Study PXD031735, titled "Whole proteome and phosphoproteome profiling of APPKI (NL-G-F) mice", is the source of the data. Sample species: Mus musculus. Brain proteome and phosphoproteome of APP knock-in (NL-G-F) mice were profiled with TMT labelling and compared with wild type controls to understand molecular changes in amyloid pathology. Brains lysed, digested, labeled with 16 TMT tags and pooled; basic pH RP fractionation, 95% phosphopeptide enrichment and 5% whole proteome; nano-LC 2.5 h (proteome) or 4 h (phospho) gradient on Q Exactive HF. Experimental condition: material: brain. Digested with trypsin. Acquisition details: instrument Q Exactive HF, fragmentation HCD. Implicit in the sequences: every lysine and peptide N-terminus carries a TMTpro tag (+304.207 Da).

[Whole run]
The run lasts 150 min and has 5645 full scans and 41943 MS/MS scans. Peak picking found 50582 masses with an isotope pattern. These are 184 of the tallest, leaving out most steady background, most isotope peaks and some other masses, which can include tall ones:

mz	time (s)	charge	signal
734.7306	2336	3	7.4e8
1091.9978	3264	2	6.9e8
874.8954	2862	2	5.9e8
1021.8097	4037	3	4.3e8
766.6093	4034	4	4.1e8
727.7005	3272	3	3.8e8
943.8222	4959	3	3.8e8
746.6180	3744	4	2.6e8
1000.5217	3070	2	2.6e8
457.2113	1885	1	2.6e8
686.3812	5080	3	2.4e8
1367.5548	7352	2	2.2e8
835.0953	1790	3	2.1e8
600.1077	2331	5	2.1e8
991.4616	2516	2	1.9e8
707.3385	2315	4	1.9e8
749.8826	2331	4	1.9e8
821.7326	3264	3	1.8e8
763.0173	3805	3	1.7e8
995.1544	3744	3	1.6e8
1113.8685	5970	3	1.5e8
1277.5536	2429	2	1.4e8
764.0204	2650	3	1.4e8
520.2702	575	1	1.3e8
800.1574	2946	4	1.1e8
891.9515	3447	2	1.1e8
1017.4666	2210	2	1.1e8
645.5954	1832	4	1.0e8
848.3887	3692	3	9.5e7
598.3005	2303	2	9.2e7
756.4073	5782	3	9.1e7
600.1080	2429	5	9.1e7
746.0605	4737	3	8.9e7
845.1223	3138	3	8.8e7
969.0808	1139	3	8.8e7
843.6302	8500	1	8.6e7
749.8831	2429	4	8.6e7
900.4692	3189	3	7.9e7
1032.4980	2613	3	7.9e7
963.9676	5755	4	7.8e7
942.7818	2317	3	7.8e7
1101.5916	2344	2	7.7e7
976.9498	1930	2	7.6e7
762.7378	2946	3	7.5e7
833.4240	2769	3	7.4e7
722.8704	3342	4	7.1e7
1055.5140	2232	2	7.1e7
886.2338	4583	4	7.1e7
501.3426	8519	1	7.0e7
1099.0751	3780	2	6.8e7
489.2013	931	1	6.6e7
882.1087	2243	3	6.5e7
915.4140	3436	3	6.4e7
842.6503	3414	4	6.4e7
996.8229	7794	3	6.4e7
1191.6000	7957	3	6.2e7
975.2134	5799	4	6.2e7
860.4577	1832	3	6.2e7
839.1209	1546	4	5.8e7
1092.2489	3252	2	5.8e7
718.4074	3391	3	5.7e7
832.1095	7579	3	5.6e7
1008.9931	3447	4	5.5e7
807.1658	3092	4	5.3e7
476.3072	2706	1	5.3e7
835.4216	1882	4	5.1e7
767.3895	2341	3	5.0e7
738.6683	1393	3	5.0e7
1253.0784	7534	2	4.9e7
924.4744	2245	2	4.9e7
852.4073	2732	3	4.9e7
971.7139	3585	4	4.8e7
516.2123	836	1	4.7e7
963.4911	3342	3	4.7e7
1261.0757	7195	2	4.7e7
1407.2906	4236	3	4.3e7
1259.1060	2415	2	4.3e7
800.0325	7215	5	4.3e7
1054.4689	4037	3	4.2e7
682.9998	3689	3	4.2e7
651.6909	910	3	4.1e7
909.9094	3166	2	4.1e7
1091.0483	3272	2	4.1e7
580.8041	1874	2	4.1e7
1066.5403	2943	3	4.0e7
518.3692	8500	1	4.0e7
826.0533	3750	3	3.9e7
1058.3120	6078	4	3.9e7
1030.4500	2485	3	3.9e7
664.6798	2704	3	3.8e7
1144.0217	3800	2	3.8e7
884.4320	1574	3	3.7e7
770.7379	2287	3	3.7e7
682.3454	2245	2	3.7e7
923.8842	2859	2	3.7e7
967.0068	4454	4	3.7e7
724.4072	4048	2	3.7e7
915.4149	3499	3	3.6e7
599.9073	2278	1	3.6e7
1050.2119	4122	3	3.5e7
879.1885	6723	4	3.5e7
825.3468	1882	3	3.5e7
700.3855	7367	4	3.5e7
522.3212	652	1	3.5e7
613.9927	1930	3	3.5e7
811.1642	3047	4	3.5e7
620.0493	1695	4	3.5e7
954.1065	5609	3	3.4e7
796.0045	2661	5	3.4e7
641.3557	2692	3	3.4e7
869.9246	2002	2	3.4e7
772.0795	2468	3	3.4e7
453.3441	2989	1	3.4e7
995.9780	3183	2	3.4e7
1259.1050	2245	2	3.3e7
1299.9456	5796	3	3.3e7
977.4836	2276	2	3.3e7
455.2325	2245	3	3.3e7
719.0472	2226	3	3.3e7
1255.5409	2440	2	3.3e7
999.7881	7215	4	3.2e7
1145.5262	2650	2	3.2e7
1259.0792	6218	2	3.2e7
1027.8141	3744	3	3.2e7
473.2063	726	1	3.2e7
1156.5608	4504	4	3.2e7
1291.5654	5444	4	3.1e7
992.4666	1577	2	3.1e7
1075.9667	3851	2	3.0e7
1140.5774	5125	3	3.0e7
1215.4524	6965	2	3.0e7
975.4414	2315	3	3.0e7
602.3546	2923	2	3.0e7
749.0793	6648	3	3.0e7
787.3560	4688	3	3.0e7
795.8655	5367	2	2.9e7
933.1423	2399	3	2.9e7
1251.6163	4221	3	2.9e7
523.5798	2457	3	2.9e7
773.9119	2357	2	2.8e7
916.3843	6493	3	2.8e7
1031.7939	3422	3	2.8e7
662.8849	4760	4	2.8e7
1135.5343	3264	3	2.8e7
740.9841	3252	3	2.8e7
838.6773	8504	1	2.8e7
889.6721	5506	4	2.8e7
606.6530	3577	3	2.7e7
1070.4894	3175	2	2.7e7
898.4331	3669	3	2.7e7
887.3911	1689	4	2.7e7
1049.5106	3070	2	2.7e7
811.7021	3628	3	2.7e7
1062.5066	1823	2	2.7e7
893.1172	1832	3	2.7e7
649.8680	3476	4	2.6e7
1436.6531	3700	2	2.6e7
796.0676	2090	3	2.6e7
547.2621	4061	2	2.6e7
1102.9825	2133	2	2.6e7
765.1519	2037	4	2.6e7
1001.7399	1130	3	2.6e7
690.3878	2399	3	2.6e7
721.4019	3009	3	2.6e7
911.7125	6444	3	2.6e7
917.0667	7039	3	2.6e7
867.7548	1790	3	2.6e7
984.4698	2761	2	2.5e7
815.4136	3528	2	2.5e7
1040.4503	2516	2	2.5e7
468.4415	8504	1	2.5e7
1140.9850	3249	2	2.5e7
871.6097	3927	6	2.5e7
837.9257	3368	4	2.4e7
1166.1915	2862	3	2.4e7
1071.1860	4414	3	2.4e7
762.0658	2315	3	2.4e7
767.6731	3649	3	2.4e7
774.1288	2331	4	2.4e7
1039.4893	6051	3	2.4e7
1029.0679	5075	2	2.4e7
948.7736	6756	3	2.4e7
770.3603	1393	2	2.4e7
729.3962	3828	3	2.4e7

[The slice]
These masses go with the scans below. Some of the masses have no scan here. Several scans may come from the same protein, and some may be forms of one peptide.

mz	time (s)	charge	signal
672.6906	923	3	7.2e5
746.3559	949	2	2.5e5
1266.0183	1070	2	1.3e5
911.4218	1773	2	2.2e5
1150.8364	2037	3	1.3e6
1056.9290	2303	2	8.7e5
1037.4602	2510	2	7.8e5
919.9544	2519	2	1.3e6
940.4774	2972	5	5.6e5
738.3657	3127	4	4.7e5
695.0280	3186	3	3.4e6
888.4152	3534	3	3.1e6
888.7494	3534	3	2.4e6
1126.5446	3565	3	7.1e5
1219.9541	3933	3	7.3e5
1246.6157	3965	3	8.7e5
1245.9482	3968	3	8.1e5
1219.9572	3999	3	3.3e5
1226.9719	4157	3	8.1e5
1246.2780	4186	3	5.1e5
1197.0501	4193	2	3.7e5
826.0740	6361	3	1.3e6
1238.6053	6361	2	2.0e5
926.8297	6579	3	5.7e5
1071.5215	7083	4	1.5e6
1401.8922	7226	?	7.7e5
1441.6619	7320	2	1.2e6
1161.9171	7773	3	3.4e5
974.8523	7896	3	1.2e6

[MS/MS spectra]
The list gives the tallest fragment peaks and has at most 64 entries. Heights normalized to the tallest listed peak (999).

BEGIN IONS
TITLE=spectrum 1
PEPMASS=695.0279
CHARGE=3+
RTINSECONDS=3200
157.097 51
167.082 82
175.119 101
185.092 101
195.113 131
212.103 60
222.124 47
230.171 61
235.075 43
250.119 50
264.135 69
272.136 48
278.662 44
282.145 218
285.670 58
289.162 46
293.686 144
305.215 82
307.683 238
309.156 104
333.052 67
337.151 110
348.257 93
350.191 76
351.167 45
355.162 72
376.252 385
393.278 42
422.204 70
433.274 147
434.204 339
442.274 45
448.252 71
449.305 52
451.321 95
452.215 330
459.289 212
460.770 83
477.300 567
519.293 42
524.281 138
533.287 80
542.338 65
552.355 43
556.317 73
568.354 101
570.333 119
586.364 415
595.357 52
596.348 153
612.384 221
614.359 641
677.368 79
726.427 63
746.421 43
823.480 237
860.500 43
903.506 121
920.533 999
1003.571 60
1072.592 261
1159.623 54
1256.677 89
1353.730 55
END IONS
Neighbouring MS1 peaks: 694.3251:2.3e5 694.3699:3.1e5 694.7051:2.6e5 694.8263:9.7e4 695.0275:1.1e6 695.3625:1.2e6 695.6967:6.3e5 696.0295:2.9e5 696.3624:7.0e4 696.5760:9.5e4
Marked peaks: 175.119 [y1 +R], 289.162 [y2 +N], 612.384 [y5 +PLL], 726.427 [y6 +N], 823.480 [y7 +P], 920.533 [y8 +P], 460.770 [y8^2+], 376.252 [b1 +A], 477.300 [b2 +T], 614.359 [b3 +H], 307.683 [b3^2+], 448.252 [b6^2+ +PPS], 272.136 [y2-NH3], 595.357 [y5-NH3], 903.506 [y8-NH3], 1003.571 [y9-H3PO4], 459.289 [b2-H2O], 596.348 [b3-H2O], 533.287 [b8-H3PO4^2+], 348.257 [a1], 449.305 [a2], 586.364 [a3], 157.097 [internal PS-CO], 167.082 [internal PS-H2O], 185.092 [internal PS], 195.113 [internal PP], 212.103 [internal PN], 264.135 [internal PPS-H2O], 282.145 [internal PPS], 309.156 [internal PPN], 519.293 [internal PPNPL], 305.215 [cleaved tag]
First choice: ATHPPSST(+79.97)PPNPLLNR
Assignment confidence: 0.75
Competing matches: ATHPPSS(+79.97)TPPNPLLNR (0.20)

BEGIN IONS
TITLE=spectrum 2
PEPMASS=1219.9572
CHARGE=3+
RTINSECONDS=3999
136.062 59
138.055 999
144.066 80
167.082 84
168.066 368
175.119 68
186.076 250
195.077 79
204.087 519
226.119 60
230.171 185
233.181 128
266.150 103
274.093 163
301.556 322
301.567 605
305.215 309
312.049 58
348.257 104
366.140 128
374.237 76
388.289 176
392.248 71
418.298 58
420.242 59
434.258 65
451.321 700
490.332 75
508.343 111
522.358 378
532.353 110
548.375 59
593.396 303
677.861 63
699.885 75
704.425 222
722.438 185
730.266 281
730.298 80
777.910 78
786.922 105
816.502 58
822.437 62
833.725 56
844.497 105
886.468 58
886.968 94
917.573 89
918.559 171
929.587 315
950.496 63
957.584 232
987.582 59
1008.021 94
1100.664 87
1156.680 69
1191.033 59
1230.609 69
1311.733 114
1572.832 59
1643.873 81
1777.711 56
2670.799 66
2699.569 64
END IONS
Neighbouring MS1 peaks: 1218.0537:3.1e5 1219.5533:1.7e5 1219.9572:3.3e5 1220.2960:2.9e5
Marked peaks: 451.321 [y1 +K], 522.358 [y2 +A], 593.396 [y3 +A], 722.438 [y4 +Q(+0.98)], 918.559 [y6 +PV], 532.353 [b2 +AR], 844.497 [b5 +PSQ], 957.584 [b6 +L], 1311.733 [b9 +PEQ], 699.885 [b10^2+ +S], 1572.832 [b12 +SS], 786.922 [b12^2+], 1643.873 [b13 +A], 822.437 [b13^2+], 886.468 [b14^2+ +Q], 950.496 [b15^2+ +Q], 704.425 [y4-H2O], 987.582 [y7-H2O], 1100.664 [y8-H2O], 777.910 [b12-H2O^2+], 348.257 [a1], 816.502 [a5], 929.587 [a6], 305.215 [cleaved tag], 886.968 [b14^2+ 13C]
First choice: ARPSQLPEQSSSAQQNGS(+79.97)VSDISPVQ(+0.98)AAK via the M+1 peak
Assignment confidence: 0.85
Competing matches: anything else (0.15)

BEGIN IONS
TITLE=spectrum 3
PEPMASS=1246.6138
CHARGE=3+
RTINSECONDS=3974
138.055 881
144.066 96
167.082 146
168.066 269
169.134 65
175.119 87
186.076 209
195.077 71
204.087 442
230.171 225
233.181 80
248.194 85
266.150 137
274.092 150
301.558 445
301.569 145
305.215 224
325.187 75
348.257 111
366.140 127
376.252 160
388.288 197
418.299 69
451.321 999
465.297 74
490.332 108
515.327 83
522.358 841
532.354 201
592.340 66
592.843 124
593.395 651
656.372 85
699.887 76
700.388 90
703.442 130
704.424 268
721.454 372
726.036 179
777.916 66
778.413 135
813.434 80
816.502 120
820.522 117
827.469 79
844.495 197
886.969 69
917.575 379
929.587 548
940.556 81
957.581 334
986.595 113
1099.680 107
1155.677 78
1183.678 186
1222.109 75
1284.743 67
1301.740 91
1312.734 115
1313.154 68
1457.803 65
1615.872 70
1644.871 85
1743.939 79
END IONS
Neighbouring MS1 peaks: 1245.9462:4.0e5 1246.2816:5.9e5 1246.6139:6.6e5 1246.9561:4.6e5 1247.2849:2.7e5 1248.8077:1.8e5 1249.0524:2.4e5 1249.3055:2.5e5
Marked peaks: 451.321 [y1 +K], 522.358 [y2 +A], 593.395 [y3 +A], 721.454 [y4 +Q], 820.522 [y5 +V], 917.575 [y6 +P], 376.252 [b1 +A], 532.354 [b2 +R], 844.495 [b5 +PSQ], 957.581 [b6 +L], 1183.678 [b8 +PE], 592.340 [b8^2+], 656.372 [b9^2+ +Q], 699.887 [b10^2+ +S], 703.442 [y4-H2O], 704.424 [y4-NH3], 986.595 [y7-H3PO4], 1099.680 [y8-H3PO4], 1301.740 [y10-H3PO4], 515.327 [b2-NH3], 827.469 [b5-NH3], 940.556 [b6-NH3], 777.916 [b12-H3PO4^2+], 813.434 [b13-H3PO4^2+], 348.257 [a1], 816.502 [a5], 929.587 [a6], 1155.677 [a8], 325.187 [internal PVQ], 305.215 [cleaved tag], 592.843 [b8^2+ 13C], 700.388 [b10^2+ 13C], 778.413 [b12-H3PO4^2+ 13C]
First choice: ARPSQLPEQSSS(+79.97)AQQNGSVSDIS(+79.97)PVQAAK via the M+2 peak
Assignment confidence: 0.55
Competing matches: ARPSQLPEQSS(+79.97)SAQQNGSVSDIS(+79.97)PVQAAK via the M+2 peak (0.35)

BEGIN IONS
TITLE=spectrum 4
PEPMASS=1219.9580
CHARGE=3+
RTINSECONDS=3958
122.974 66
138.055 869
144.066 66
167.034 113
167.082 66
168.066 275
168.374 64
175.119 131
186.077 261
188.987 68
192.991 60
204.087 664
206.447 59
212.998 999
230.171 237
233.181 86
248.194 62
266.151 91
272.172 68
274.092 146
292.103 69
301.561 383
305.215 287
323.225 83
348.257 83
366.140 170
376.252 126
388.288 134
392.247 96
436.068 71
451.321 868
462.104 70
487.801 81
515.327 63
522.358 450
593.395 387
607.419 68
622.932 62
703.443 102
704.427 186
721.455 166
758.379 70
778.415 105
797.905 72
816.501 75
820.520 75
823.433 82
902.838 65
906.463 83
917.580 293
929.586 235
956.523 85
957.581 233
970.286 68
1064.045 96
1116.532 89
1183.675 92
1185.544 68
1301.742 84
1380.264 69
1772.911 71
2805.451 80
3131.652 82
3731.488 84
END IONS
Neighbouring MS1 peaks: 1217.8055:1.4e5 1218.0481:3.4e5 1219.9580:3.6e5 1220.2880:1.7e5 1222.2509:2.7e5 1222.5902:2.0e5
Marked peaks: 451.321 [y1 +K], 522.358 [y2 +A], 593.395 [y3 +A], 721.455 [y4 +Q], 820.520 [y5 +V], 917.580 [y6 +P], 376.252 [b1 +A], 957.581 [b6], 1183.675 [b8 +PE], 703.443 [y4-H2O], 704.427 [y4-NH3], 1301.742 [y10-H3PO4], 515.327 [b2-NH3], 348.257 [a1], 929.586 [a6], 305.215 [cleaved tag]
First choice: ARPSQLPEQSSSAQQNGSVSDIS(+79.97)PVQAAK via the M+2 peak
Assignment confidence: 0.70
Competing matches: ARPSQLPEQSSSAQQNGSVS(+79.97)DISPVQAAK via the M+2 peak (0.15); anything else (0.15)

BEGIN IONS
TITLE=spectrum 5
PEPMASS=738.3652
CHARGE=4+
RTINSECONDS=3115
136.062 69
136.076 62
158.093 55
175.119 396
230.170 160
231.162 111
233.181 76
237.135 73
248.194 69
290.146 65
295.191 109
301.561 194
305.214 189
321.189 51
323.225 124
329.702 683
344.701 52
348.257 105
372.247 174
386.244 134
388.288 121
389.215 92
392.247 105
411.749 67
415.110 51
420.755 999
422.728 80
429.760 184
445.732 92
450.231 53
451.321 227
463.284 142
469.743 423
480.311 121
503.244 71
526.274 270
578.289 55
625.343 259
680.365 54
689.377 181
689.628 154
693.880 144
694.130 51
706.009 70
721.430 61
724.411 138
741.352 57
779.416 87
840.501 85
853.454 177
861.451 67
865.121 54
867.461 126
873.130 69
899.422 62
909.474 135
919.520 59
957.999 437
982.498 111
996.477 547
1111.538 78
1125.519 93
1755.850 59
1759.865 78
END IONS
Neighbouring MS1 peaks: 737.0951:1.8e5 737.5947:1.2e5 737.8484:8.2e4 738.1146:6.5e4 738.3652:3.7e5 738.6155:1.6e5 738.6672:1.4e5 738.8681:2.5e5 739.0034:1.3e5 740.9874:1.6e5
Marked peaks: 175.119 [y1 +R], 450.231 [y4 +SST], 578.289 [y5 +Q], 741.352 [y6 +Y], 899.422 [y8 +SA], 996.477 [y9 +P], 1125.519 [y10 +E], 779.416 [y11^2+ +K], 909.474 [y13^2+ +PY], 957.999 [y14^2+ +P], 231.162 [b1^2+ +R], 295.191 [b2^2+ +Q], 158.093 [y1-NH3], 329.702 [b3-H3PO4^2+], 386.244 [b4-H3PO4^2+], 469.743 [b5-H3PO4^2+], 919.520 [internal PPYKE], 136.076 [imm. Y], 305.214 [cleaved tag]
First choice: RQS(+79.97)IS(+79.97)PPYKEPSAYQSSTR
Assignment confidence: 0.99

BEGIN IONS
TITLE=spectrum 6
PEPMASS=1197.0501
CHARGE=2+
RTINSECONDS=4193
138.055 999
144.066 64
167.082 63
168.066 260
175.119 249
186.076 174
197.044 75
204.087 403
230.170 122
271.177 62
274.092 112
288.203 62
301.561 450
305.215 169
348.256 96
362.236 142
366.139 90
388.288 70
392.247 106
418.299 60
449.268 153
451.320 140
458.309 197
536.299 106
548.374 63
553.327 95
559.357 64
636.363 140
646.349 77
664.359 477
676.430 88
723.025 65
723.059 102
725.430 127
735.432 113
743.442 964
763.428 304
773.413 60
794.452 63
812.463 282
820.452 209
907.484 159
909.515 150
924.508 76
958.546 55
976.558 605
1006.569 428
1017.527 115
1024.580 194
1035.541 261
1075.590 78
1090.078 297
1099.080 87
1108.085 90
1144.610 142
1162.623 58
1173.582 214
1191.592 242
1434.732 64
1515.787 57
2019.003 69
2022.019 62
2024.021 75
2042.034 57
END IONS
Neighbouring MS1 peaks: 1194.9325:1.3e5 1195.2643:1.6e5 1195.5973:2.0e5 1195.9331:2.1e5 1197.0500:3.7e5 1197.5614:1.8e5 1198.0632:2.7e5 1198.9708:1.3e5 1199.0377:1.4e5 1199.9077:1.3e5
Marked peaks: 175.119 [y1 +R], 288.203 [y2 +L], 458.309 [y4 +GL], 559.357 [y5 +T], 743.442 [y7 +PS], 362.236 [b1 +G], 449.268 [b2 +S], 536.299 [b3 +S], 664.359 [b4 +Q], 763.428 [b5 +V], 820.452 [b6 +G], 907.484 [b7 +S], 1035.541 [b8 +Q], 271.177 [y2-NH3], 725.430 [y7-H2O], 812.463 [y8-H3PO4], 909.515 [y9-H3PO4], 1006.569 [y10-H3PO4], 646.349 [b4-H2O], 1017.527 [b8-H2O], 1191.592 [b10-H3PO4], 636.363 [a4], 735.432 [a5], 305.215 [cleaved tag]
First choice: GSSQVGSQSS(+79.97)PPS(+79.97)PSTGLLR
Assignment confidence: 0.90

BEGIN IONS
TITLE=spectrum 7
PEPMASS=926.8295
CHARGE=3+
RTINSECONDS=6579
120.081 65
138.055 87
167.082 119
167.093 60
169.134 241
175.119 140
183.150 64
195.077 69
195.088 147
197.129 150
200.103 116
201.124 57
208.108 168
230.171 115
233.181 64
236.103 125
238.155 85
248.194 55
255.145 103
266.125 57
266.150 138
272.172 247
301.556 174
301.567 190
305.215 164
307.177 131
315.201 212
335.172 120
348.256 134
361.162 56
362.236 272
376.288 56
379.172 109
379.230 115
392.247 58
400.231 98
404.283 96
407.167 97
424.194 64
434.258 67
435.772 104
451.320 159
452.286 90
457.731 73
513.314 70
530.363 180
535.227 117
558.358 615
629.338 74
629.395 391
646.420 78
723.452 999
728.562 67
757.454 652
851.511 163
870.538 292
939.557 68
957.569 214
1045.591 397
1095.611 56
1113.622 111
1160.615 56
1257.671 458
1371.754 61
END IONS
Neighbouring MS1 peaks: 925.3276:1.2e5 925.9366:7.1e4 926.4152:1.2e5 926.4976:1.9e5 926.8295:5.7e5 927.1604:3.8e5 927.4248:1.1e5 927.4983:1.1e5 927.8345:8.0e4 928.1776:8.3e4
Marked peaks: 175.119 [y1 +R], 272.172 [y2 +P], 400.231 [y3 +Q], 513.314 [y4 +L], 723.452 [y6 +PL], 851.511 [y7 +Q], 1045.591 [y9 +GH], 1160.615 [y10 +N(+0.98)], 1257.671 [y11 +P], 629.338 [y11^2+], 362.236 [b1 +G], 558.358 [b3 +PV], 629.395 [b4 +A], 757.454 [b5 +Q], 870.538 [b6 +L], 957.569 [b7 +S], 255.145 [y2-NH3], 939.557 [b7-H2O], 1113.622 [b9-H3PO4], 530.363 [a3], 167.093 [internal GH-CO], 169.134 [internal PV-CO], 195.088 [internal GH], 197.129 [internal PV], 200.103 [internal AQ], 201.124 [internal LS], 266.125 [internal HQ], 407.167 [internal PN(+0.98)GH], 452.286 [internal QPLL], 535.227 [internal PN(+0.98)GHQ], 305.215 [cleaved tag]
First choice: GPVAQLSS(+79.97)SPVLPN(+0.98)GHQPLLQPR via the M+1 peak
Assignment confidence: 0.90

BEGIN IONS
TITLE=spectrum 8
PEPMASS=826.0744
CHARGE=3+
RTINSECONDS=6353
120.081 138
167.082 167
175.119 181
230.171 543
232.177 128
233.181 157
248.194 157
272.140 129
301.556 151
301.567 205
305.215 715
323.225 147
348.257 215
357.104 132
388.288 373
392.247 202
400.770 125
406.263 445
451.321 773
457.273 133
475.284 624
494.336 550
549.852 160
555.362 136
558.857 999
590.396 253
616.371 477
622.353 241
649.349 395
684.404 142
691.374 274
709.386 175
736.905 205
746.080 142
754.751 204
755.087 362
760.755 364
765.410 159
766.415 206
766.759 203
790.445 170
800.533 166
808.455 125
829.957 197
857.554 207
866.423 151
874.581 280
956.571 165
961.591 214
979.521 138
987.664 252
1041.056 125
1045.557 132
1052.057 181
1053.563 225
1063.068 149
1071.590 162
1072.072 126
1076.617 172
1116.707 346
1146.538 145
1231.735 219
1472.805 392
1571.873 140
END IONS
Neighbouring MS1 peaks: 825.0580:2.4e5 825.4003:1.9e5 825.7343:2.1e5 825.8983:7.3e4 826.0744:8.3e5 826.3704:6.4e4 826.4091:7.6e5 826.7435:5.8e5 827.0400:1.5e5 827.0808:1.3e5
Marked peaks: 451.321 [y1 +K], 874.581 [y5], 987.664 [y6 +L], 494.336 [y6^2+], 1116.707 [y7 +E], 558.857 [y7^2+], 1231.735 [y8 +D], 616.371 [y8^2+], 406.263 [b1 +T], 590.396 [y2-NH3], 800.533 [y4-NH3], 400.770 [y4-NH3^2+], 857.554 [y5-NH3], 549.852 [y7-H2O^2+], 1472.805 [y11-H3PO4], 736.905 [y11-H3PO4^2+], 1571.873 [y12-H3PO4], 829.957 [y13-H3PO4^2+], 475.284 [b2-H3PO4], 622.353 [b3-H3PO4], 709.386 [b4-H3PO4], 808.455 [b5-H3PO4], 120.081 [imm. F], 305.215 [cleaved tag]
First choice: TS(+79.97)FSVGS(+79.97)DDELGPIRK
Assignment confidence: 0.90
Competing matches: TSFS(+79.97)VGS(+79.97)DDELGPIRK (0.05)

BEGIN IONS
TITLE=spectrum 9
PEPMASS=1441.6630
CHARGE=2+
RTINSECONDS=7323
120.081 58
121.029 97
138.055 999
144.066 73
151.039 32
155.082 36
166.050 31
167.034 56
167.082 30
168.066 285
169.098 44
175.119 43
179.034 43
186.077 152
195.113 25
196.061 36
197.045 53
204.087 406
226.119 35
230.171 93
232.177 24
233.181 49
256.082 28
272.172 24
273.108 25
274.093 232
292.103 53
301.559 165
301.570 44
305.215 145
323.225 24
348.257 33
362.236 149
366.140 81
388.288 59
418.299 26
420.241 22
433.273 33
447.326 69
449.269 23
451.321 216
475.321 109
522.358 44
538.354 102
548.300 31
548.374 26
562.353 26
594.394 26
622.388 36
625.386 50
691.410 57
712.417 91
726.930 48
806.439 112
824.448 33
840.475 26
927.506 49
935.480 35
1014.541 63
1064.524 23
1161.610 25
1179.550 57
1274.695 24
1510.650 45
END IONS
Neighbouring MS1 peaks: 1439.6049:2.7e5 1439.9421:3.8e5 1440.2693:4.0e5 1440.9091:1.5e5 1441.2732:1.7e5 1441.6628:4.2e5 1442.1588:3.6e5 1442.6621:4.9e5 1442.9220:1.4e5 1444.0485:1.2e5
Marked peaks: 451.321 [y1 +K], 538.354 [y2 +S], 625.386 [y3 +S], 712.417 [y4 +S], 840.475 [y5 +Q], 927.506 [y6 +S], 1014.541 [y7 +S], 1161.610 [y8 +F], 1274.695 [y9 +L], 362.236 [b1 +G], 475.321 [b2 +L], 622.388 [b3 +F], 691.410 [b4-H3PO4], 806.439 [b5-H3PO4], 935.480 [b6-H3PO4], 1064.524 [b7-H3PO4], 1179.550 [b8-H3PO4], 1510.650 [b11-H3PO4], 447.326 [a2], 594.394 [a3], 120.081 [imm. F], 305.215 [cleaved tag]
First choice: GLFS(+79.97)DEEDSEDLFSSQSSSK
Assignment confidence: 0.98

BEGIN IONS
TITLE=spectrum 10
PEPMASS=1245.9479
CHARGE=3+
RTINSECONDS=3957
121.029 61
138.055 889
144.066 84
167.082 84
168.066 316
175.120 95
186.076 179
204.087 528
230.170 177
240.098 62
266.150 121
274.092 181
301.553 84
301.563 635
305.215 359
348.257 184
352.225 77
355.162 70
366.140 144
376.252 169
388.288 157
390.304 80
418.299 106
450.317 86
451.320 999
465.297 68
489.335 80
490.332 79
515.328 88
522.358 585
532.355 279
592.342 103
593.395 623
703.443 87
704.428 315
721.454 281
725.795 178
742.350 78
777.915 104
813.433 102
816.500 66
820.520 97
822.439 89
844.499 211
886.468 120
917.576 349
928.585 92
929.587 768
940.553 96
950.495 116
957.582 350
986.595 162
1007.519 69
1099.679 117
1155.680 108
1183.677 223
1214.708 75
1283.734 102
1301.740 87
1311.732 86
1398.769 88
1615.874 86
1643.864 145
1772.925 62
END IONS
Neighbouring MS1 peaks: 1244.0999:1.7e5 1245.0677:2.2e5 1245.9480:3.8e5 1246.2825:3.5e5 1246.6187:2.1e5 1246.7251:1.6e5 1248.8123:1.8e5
Marked peaks: 451.320 [y1 +K], 522.358 [y2 +A], 593.395 [y3 +A], 721.454 [y4 +Q], 820.520 [y5 +V], 917.576 [y6 +P], 376.252 [b1 +A], 532.355 [b2 +R], 844.499 [b5 +PSQ], 957.582 [b6 +L], 1183.677 [b8 +PE], 592.342 [b8^2+], 1311.732 [b9 +Q], 1398.769 [b10 +S], 1643.864 [b13 +SSA], 822.439 [b13^2+], 886.468 [b14^2+ +Q], 950.495 [b15^2+ +Q], 1007.519 [b16^2+ +N], 703.443 [y4-H2O], 704.428 [y4-NH3], 986.595 [y7-H3PO4], 1099.679 [y8-H3PO4], 1214.708 [y9-H3PO4], 1301.740 [y10-H3PO4], 515.328 [b2-NH3], 940.553 [b6-NH3], 777.915 [b12-H2O^2+], 813.433 [b13-H2O^2+], 348.257 [a1], 816.500 [a5], 929.587 [a6], 1155.680 [a8], 1283.734 [a9], 1615.874 [a13], 355.162 [internal PEQ], 305.215 [cleaved tag]
First choice: ARPSQLPEQSSSAQQNGS(+79.97)VSDIS(+79.97)PVQAAK
Assignment confidence: 0.85
Competing matches: ARPSQLPEQSSSAQQNGSVS(+79.97)DIS(+79.97)PVQAAK (0.10)

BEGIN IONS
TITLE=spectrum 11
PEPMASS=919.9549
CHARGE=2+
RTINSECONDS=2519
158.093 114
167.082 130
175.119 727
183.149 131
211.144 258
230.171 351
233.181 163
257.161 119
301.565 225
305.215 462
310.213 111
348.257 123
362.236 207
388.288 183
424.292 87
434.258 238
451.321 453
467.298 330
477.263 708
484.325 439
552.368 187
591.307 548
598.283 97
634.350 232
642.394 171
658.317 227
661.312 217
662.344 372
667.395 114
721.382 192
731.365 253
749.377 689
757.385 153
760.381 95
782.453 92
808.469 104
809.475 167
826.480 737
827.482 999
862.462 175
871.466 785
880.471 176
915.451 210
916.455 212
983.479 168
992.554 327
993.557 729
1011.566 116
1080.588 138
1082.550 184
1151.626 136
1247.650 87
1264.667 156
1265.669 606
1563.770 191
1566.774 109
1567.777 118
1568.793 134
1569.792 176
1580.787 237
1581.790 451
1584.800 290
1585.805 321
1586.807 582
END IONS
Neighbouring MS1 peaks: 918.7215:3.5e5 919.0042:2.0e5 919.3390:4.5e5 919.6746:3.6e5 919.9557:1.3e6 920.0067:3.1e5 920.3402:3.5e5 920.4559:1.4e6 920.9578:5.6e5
Marked peaks: 175.119 [y1 +R], 484.325 [y4 +PLV], 642.394 [y6 +GT], 826.480 [y8 +PS], 362.236 [b1 +G], 477.263 [b2 +D], 591.307 [b3 +N], 662.344 [b4 +A], 749.377 [b5 +S], 158.093 [y1-NH3], 257.161 [y2-NH3], 467.298 [y4-NH3], 808.469 [y8-H2O], 992.554 [y10-H3PO4], 1264.667 [y13-H3PO4], 731.365 [b5-H2O], 915.451 [b7-H3PO4], 634.350 [a4], 721.382 [a5], 310.213 [internal PLV], 305.215 [cleaved tag], 916.455 [b7-H3PO4 13C]
First choice: GDNASPS(+79.97)PSGTPLVR
Assignment confidence: 0.98

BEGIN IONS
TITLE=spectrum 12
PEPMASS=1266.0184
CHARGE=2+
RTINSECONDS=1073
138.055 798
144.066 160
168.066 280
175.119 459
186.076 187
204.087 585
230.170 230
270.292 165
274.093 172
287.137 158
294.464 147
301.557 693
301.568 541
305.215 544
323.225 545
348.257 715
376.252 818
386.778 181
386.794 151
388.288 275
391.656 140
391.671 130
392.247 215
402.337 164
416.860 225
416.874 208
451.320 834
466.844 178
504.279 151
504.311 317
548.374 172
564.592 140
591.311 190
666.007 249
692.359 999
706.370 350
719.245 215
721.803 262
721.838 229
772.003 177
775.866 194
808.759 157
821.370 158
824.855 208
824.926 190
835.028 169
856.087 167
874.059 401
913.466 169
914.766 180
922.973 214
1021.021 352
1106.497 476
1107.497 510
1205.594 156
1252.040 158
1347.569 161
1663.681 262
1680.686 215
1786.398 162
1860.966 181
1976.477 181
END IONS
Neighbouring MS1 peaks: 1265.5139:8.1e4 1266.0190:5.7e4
Marked peaks: 175.119 [y1 +R], 504.279 [y4 +SLE], 591.311 [y5 +S], 692.359 [y6 +T], 376.252 [b1 +A], 504.311 [b2 +Q], 287.137 [y2-NH3], 1106.497 [y10-CH4SO], 348.257 [a1], 305.215 [cleaved tag], 1107.497 [y10-CH4SO 13C]
First choice: AQS(+79.97)N(+0.98)GSGNGSDSEM(+15.99)DTSSLER via the M+1 peak
Assignment confidence: 0.50
Competing matches: AQS(+79.97)NGSGN(+0.98)GSDSEM(+15.99)DTSSLER via the M+1 peak (0.35); anything else (0.15)

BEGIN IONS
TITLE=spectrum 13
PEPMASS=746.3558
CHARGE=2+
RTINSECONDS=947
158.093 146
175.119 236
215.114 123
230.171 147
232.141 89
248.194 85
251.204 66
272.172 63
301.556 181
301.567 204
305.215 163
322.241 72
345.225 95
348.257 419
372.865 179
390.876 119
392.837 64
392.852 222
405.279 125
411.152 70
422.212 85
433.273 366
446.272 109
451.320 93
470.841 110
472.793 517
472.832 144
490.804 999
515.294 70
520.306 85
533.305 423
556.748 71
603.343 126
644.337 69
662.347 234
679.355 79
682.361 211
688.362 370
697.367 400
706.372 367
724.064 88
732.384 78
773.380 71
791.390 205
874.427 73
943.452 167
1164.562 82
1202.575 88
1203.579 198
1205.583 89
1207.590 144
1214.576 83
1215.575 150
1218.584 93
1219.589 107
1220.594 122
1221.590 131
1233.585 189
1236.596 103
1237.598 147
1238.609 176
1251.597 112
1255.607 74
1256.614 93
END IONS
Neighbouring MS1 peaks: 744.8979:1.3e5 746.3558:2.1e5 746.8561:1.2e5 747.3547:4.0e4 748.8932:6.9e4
Marked peaks: 175.119 [y1 +R], 232.141 [y2 +G], 345.225 [y3 +I], 446.272 [y4 +T], 533.305 [y5 +S], 662.347 [y6 +E], 791.390 [y7 +E], 433.273 [b1 +Q], 520.306 [b2 +S], 158.093 [y1-NH3], 215.114 [y2-NH3], 515.294 [y5-H2O], 644.337 [y6-H2O], 773.380 [y7-H2O], 874.427 [y8-H3PO4], 603.343 [b3-H3PO4], 732.384 [b4-H3PO4], 405.279 [a1], 697.367 [precursor-H3PO4^2+], 305.215 [cleaved tag]
First choice: QST(+79.97)EESTIGR
Assignment confidence: 0.99

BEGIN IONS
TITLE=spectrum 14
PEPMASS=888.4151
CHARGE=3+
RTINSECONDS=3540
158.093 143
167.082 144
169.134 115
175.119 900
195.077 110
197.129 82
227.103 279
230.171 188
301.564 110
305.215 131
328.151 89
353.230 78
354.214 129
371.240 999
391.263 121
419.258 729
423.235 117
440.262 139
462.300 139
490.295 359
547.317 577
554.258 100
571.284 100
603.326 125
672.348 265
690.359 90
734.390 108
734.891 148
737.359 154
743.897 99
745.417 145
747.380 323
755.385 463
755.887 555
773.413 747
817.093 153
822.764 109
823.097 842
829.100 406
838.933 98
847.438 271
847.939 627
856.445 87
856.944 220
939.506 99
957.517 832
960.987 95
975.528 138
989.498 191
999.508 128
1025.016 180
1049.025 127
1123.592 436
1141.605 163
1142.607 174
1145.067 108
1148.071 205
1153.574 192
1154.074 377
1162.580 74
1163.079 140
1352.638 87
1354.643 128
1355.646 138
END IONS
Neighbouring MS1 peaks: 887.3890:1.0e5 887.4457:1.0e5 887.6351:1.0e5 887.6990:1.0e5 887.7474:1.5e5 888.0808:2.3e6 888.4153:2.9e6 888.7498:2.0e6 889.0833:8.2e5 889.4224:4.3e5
Marked peaks: 175.119 [y1 +R], 371.240 [y3 +PV], 419.258 [b1 +N], 490.295 [b2 +A], 547.317 [b3 +G], 773.413 [b5 +PE], 999.508 [b7 +PE], 672.348 [b10^2+ +TSR], 158.093 [y1-NH3], 353.230 [y3-H2O], 354.214 [y3-NH3], 440.262 [y4-H3PO4], 603.326 [y5-H3PO4], 690.359 [y6-H3PO4], 747.380 [y7-H3PO4], 957.517 [y9-H3PO4], 755.385 [b12-H3PO4^2+], 391.263 [a1], 462.300 [a2], 745.417 [a5], 169.134 [internal PV-CO], 197.129 [internal PV], 227.103 [internal PE], 328.151 [internal PET], 571.284 [internal PETSR], 305.215 [cleaved tag], 755.887 [b12-H3PO4^2+ 13C]
First choice: NAGPEPETSRPS(+79.97)PLGSYS(+79.97)PVR via the M+1 peak
Assignment confidence: 0.65
Competing matches: NAGPEPETS(+79.97)RPSPLGSYS(+79.97)PVR via the M+1 peak (0.20); NAGPEPET(+79.97)SRPSPLGSYS(+79.97)PVR via the M+1 peak (0.10)

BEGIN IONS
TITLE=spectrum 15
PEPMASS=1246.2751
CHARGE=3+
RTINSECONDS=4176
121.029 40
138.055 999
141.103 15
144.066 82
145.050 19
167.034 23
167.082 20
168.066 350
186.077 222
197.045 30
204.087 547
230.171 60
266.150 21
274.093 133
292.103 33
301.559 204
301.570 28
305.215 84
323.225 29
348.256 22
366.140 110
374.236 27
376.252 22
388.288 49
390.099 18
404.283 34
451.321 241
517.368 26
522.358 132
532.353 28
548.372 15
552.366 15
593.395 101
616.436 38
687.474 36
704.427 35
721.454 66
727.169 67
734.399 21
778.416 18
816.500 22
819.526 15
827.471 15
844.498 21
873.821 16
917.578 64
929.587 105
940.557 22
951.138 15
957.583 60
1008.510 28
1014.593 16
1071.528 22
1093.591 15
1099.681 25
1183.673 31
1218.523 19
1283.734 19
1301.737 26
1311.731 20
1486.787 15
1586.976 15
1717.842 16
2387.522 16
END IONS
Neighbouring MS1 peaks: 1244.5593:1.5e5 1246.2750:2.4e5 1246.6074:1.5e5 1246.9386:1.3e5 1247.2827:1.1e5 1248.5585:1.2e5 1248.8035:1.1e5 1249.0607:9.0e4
Marked peaks: 451.321 [y1 +K], 522.358 [y2 +A], 593.395 [y3 +A], 721.454 [y4 +Q], 917.578 [y6 +PV], 376.252 [b1 +A], 532.353 [b2 +R], 844.498 [b5 +PSQ], 957.583 [b6 +L], 1183.673 [b8 +PE], 1311.731 [b9 +Q], 704.427 [y4-NH3], 1099.681 [y8-H3PO4], 1301.737 [y10-H3PO4], 827.471 [b5-NH3], 940.557 [b6-NH3], 734.399 [b11-H3PO4^2+], 348.256 [a1], 816.500 [a5], 929.587 [a6], 1283.734 [a9], 305.215 [cleaved tag]
First choice: ARPSQLPEQSS(+79.97)SAQQNGSVSDIS(+79.97)PVQAAK via the M+1 peak
Assignment confidence: 0.45
Competing matches: ARPSQLPEQS(+79.97)SSAQQNGSVSDIS(+79.97)PVQAAK via the M+1 peak (0.35); anything else (0.20)

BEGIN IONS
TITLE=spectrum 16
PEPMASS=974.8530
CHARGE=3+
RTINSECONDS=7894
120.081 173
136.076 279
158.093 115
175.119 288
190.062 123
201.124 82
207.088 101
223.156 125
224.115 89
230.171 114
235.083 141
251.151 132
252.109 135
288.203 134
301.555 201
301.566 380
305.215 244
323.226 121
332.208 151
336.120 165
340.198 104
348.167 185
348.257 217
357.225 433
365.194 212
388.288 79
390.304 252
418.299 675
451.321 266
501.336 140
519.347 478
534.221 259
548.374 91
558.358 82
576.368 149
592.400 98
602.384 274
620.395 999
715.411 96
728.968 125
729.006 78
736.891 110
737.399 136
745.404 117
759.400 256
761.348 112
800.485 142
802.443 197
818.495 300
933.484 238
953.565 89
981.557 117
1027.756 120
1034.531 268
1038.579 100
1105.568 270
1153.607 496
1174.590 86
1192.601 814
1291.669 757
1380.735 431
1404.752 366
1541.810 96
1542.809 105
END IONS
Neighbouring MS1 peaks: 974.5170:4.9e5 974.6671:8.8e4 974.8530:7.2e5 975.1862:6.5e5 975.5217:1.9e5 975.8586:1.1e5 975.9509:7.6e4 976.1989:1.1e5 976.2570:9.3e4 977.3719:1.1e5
Marked peaks: none
First choice: unknown

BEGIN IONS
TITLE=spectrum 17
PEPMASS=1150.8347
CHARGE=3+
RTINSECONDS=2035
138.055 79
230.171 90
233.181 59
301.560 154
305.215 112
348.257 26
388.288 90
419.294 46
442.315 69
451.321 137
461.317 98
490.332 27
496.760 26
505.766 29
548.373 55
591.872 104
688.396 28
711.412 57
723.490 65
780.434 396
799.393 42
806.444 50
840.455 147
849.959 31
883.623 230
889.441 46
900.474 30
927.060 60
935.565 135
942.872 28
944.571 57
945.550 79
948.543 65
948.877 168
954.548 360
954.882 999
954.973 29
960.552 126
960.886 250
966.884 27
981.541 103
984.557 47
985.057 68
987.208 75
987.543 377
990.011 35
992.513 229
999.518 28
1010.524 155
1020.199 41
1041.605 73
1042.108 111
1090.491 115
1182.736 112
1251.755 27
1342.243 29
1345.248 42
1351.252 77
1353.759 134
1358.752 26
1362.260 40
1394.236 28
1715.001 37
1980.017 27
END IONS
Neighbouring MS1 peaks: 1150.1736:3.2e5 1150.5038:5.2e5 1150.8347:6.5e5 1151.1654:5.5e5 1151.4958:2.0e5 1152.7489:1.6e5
Marked peaks: none
First choice: no peptide assigned

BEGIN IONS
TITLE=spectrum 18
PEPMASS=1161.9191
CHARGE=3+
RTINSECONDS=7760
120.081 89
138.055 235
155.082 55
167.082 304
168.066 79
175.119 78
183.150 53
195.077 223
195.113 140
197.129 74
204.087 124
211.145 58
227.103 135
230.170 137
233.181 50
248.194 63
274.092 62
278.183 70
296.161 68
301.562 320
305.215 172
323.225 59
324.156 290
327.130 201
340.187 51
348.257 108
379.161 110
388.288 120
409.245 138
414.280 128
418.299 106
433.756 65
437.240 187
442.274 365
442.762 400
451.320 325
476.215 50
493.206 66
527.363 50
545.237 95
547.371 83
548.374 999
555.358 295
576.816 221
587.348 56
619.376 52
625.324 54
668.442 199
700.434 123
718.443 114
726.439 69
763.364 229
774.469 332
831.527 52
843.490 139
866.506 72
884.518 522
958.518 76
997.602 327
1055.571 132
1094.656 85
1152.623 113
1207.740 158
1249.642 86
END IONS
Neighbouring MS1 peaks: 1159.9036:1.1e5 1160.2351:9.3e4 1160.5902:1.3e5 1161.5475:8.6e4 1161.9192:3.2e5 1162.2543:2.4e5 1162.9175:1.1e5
Marked peaks: 451.320 [y1 +K], 548.374 [y2 +P], 774.469 [y4 +PE], 442.274 [b1 +H], 555.358 [b2 +L], 278.183 [b2^2+], 668.442 [b3 +L], 884.518 [b5 +TD], 442.762 [b5^2+], 997.602 [b6 +L], 1094.656 [b7 +P], 1207.740 [b8 +L], 843.490 [y5-H3PO4], 958.518 [y6-H3PO4], 1055.571 [y7-H3PO4], 1152.623 [y8-H3PO4], 576.816 [y8-H3PO4^2+], 866.506 [b5-H2O], 433.756 [b5-H2O^2+], 414.280 [a1], 527.363 [a2], 155.082 [internal PG], 183.150 [internal LP-CO], 195.113 [internal PP], 211.145 [internal LP], 227.103 [internal PE], 324.156 [internal PPE], 327.130 [internal PGGD], 340.187 [internal PEL], 437.240 [internal LPPE], 305.215 [cleaved tag]
First choice: HLLTDLPLPPELPGGDPS(+79.97)PPDS(+79.97)PEPK
Assignment confidence: 0.99

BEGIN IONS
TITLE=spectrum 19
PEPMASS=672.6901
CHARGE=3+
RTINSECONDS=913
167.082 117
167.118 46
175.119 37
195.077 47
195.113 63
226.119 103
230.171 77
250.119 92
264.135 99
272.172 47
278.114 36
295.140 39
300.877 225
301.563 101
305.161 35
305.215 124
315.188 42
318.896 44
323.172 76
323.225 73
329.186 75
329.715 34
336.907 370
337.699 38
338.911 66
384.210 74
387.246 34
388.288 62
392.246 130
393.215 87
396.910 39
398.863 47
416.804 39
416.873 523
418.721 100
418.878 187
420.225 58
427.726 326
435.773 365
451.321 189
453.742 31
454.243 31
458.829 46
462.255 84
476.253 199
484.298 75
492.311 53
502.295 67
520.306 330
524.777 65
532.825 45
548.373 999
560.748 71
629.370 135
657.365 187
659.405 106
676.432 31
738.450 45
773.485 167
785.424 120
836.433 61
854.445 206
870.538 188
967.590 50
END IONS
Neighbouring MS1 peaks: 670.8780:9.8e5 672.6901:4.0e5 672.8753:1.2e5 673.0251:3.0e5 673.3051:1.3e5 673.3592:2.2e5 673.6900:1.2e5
Marked peaks: 451.321 [y1 +K], 548.373 [y2 +P], 676.432 [y3 +Q], 773.485 [y4 +P], 387.246 [y4^2+], 870.538 [y5 +P], 435.773 [y5^2+], 967.590 [y6 +P], 484.298 [y6^2+], 532.825 [y7^2+ +P], 392.246 [b1 +S], 520.306 [b2 +Q], 657.365 [b3 +H], 329.186 [b3^2+], 785.424 [b4 +Q], 393.215 [b4^2+], 659.405 [y3-NH3], 502.295 [b2-H2O], 384.210 [b4-H2O^2+], 854.445 [b5-H3PO4], 427.726 [b5-H3PO4^2+], 476.253 [b6-H3PO4^2+], 524.777 [b7-H3PO4^2+], 492.311 [a2], 629.370 [a3], 167.118 [internal PP-CO], 195.113 [internal PP], 226.119 [internal PQ], 323.172 [internal PPQ], 420.225 [internal PPPQ], 305.215 [cleaved tag]
First choice: SQHQS(+79.97)PPPPQPK
Assignment confidence: 0.99

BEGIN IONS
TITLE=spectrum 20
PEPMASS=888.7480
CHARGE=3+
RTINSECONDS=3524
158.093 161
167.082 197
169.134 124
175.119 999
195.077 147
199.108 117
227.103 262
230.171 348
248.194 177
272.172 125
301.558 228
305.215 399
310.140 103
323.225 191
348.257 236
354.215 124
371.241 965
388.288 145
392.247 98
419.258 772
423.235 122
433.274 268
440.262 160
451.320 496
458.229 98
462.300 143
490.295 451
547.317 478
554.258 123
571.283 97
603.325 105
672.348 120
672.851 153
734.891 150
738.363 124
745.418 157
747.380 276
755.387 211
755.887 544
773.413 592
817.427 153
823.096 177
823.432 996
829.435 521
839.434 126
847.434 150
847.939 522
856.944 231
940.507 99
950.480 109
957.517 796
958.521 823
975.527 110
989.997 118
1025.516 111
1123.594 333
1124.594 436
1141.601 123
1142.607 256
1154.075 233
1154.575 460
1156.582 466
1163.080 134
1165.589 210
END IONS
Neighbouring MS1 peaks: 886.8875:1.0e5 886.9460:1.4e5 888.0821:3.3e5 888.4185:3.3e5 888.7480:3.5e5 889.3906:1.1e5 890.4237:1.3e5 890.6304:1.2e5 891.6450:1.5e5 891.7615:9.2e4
Marked peaks: 175.119 [y1 +R], 371.241 [y3 +PV], 419.258 [b1 +N], 490.295 [b2 +A], 547.317 [b3 +G], 773.413 [b5 +PE], 672.348 [b10^2+], 158.093 [y1-NH3], 354.215 [y3-NH3], 440.262 [y4-H3PO4], 603.325 [y5-H3PO4], 747.380 [y7-H3PO4], 957.517 [y9-H3PO4], 462.300 [a2], 745.418 [a5], 571.283 [internal PETSR], 305.215 [cleaved tag], 672.851 [b10^2+ 13C], 958.521 [y9-H3PO4 13C]
First choice: NAGPEPETSRPS(+79.97)PLGSYS(+79.97)PVR via the M+2 peak
Assignment confidence: 0.40
Competing matches: NAGPEPETS(+79.97)RPSPLGSYS(+79.97)PVR via the M+2 peak (0.25); NAGPEPET(+79.97)SRPSPLGSYS(+79.97)PVR via the M+2 peak (0.20)

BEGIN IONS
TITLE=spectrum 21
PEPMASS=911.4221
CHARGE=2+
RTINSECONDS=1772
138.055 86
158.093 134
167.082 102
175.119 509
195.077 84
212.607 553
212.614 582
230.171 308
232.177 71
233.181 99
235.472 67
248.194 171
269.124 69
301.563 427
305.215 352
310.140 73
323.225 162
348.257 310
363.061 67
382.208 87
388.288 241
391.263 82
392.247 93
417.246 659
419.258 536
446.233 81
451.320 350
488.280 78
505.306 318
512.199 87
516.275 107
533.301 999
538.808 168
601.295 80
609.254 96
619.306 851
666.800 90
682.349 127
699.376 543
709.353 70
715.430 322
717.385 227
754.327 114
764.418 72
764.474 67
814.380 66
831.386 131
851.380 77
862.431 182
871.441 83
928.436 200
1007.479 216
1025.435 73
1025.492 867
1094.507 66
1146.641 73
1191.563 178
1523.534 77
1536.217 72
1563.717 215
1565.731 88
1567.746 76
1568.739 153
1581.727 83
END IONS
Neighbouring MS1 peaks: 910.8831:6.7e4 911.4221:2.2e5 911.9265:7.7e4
Marked peaks: 175.119 [y1 +R], 417.246 [y3 +LE], 619.306 [y5 +SD], 831.386 [y7 +PD], 928.436 [y8 +P], 1025.492 [y9 +P], 419.258 [b1 +N], 533.301 [b2 +N], 158.093 [y1-NH3], 601.295 [y5-H2O], 1007.479 [y9-H2O], 1094.507 [y10-H3PO4], 1191.563 [y11-H3PO4], 516.275 [b2-NH3], 699.376 [b4-H3PO4], 391.263 [a1], 505.306 [a2], 862.431 [precursor-H3PO4^2+], 310.140 [internal PPD], 512.199 [internal PPDSD], 609.254 [internal PPPDSD], 305.215 [cleaved tag]
First choice: NNPS(+79.97)PPPDSDLER
Assignment confidence: 0.99

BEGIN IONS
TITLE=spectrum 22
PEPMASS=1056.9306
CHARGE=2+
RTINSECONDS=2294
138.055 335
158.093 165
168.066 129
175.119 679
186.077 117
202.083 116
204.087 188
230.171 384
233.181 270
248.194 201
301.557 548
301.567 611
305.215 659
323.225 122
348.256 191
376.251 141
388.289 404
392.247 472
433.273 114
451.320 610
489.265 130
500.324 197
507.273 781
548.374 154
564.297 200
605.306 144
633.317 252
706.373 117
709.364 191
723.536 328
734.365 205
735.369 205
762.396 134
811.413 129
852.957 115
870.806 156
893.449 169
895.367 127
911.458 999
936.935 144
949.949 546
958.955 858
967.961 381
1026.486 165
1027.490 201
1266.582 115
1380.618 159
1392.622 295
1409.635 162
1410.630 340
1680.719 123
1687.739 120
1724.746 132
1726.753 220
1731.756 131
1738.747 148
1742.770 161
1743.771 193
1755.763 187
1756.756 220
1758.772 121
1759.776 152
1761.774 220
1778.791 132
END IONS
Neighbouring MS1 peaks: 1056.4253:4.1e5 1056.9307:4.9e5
Marked peaks: 175.119 [y1 +R], 709.364 [y6], 911.458 [y8 +TT], 1026.486 [y9 +D], 392.247 [b1 +S], 507.273 [b2 +D], 564.297 [b3 +G], 158.093 [y1-NH3], 605.306 [y5-NH3], 893.449 [y8-H2O], 489.265 [b2-H2O], 633.317 [b4-H3PO4], 734.365 [b5-H3PO4], 305.215 [cleaved tag], 735.369 [b5-H3PO4 13C], 1027.490 [y9 13C]
First choice: SDGS(+79.97)TSS(+79.97)DTTSNSFVR via the M+1 peak
Assignment confidence: 0.40
Competing matches: SDGS(+79.97)TS(+79.97)SDTTSNSFVR via the M+1 peak (0.30); SDGST(+79.97)SS(+79.97)DTTSNSFVR via the M+1 peak (0.10); SDGSTS(+79.97)S(+79.97)DTTSNSFVR via the M+1 peak (0.05); anything else (0.15)

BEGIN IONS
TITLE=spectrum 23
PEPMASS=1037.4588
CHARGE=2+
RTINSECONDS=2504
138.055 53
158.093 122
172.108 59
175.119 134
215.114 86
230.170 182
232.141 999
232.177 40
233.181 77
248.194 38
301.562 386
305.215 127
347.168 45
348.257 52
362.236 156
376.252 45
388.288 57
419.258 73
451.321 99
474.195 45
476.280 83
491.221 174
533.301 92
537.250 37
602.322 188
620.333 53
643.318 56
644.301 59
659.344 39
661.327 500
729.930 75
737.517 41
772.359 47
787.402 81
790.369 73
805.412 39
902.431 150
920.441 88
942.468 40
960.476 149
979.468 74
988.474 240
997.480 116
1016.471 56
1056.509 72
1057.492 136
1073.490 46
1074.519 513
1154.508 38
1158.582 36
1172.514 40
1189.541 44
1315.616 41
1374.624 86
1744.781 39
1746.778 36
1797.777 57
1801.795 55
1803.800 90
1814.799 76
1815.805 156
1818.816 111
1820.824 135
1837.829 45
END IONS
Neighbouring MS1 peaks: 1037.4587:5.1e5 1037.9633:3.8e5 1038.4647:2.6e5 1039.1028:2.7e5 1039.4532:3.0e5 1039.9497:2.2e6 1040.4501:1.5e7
Marked peaks: 175.119 [y1 +R], 232.141 [y2 +G], 347.168 [y3 +D], 491.221 [y5 +GS], 661.327 [y7 +GL], 790.369 [y8 +E], 960.476 [y10 +GL], 1074.519 [y11 +N], 1189.541 [y12 +D], 1374.624 [y14 +GQ], 362.236 [b1 +G], 419.258 [b2 +G], 476.280 [b3 +G], 533.301 [b4 +G], 158.093 [y1-NH3], 215.114 [y2-NH3], 474.195 [y5-NH3], 643.318 [y7-H2O], 644.301 [y7-NH3], 772.359 [y8-H2O], 942.468 [y10-H2O], 1056.509 [y11-H2O], 1057.492 [y11-NH3], 1172.514 [y12-NH3], 602.322 [b5-H3PO4], 659.344 [b6-H3PO4], 787.402 [b7-H3PO4], 902.431 [b8-H3PO4], 1016.471 [b9-H3PO4], 1073.490 [b10-H3PO4], 1315.616 [b12-H3PO4], 988.474 [precursor-H3PO4^2+], 305.215 [cleaved tag]
First choice: GGGGS(+79.97)GQDNGLEGLGSDGR
Assignment confidence: 0.99

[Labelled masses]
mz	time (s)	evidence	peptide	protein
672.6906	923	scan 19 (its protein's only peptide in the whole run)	SQHQS(+79.97)PPPPQPK	Paip1 (rests on one peptide)
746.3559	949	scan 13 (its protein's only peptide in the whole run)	QST(+79.97)EESTIGR	Slc39a10 (rests on one peptide)
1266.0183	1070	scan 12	AQS(+79.97)N(+0.98)GSGNGSDSEM(+15.99)DTSSLER via the M+1 peak (uncertain)	Arhgap35
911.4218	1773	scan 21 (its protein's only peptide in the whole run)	NNPS(+79.97)PPPDSDLER	Eya1 (or a close relative) (rests on one peptide)
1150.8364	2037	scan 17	unassigned	-
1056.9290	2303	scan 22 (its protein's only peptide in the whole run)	SDGS(+79.97)TSS(+79.97)DTTSNSFVR via the M+1 peak (site uncertain)	Cacnb1 (or a close relative) (rests on one peptide)
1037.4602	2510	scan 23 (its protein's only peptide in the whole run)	GGGGS(+79.97)GQDNGLEGLGSDGR	Snrnp70 (rests on one peptide)
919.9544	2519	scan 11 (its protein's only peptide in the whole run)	GDNASPS(+79.97)PSGTPLVR	Skic2 (rests on one peptide)
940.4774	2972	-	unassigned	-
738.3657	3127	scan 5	RQS(+79.97)IS(+79.97)PPYKEPSAYQSSTR	Cdk12
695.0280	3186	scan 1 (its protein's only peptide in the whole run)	ATHPPSST(+79.97)PPNPLLNR (site uncertain)	Cacnb1 (rests on one peptide)
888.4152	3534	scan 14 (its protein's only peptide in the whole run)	NAGPEPETSRPS(+79.97)PLGSYS(+79.97)PVR via the M+1 peak (site uncertain)	Rusc2 (rests on one peptide)
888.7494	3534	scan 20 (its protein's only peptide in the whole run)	NAGPEPETSRPS(+79.97)PLGSYS(+79.97)PVR via the M+2 peak (site uncertain)	Rusc2 (rests on one peptide)
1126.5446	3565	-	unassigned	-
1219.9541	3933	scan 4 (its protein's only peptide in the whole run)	ARPSQLPEQSSSAQQNGSVSDIS(+79.97)PVQAAK via the M+2 peak (uncertain)	Kif2a, if the peptide is right (rests on one peptide)
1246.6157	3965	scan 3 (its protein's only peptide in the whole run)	ARPSQLPEQSSS(+79.97)AQQNGSVSDIS(+79.97)PVQAAK via the M+2 peak (site uncertain)	Kif2a (rests on one peptide)
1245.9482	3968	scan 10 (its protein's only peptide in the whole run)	ARPSQLPEQSSSAQQNGS(+79.97)VSDIS(+79.97)PVQAAK (site uncertain)	Kif2a (rests on one peptide)
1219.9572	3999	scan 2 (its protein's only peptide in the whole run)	ARPSQLPEQSSSAQQNGS(+79.97)VSDISPVQ(+0.98)AAK via the M+1 peak	Kif2a (rests on one peptide)
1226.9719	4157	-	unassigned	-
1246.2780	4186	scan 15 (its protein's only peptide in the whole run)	ARPSQLPEQSS(+79.97)SAQQNGSVSDIS(+79.97)PVQAAK via the M+1 peak (site uncertain)	Kif2a (rests on one peptide)
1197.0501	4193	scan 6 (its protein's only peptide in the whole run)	GSSQVGSQSS(+79.97)PPS(+79.97)PSTGLLR	Usp43 (rests on one peptide)
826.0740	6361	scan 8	TS(+79.97)FSVGS(+79.97)DDELGPIRK (site uncertain)	Arhgap35
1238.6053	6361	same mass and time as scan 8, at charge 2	TS(+79.97)FSVGS(+79.97)DDELGPIRK (site uncertain)	Arhgap35
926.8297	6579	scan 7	GPVAQLSS(+79.97)SPVLPN(+0.98)GHQPLLQPR via the M+1 peak	Washc2
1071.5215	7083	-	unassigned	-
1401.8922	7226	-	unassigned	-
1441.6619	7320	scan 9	GLFS(+79.97)DEEDSEDLFSSQSSSK	Washc2
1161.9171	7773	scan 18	HLLTDLPLPPELPGGDPS(+79.97)PPDS(+79.97)PEPK	Cdk12
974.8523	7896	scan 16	unassigned	-

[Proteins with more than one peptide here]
- Scans 1 and 22: 2 peptides of Voltage-dependent L-type calcium channel subunit beta-1 (Cacnb1, Q8R3Z5). These scans cover residues 41-56 and 411-426 of its 597 residues. 1 of the peptides could also come from a close relative.
- Scans 5 and 18: 2 peptides of Cyclin-dependent kinase 12 (Cdk12, Q14AX6). These scans cover residues 271-289 and 660-685 of its 1484 residues.
- Scans 7 and 9: 2 peptides of WASH complex subunit 2 (Washc2, Q6PGL7). These scans cover residues 530-549 and 1059-1081 of its 1334 residues.
- Scans 8 and 12: 2 peptides of Rho GTPase-activating protein 35 (Arhgap35, Q91YM2). These scans cover residues 1125-1145 and 1173-1188 of its 1499 residues.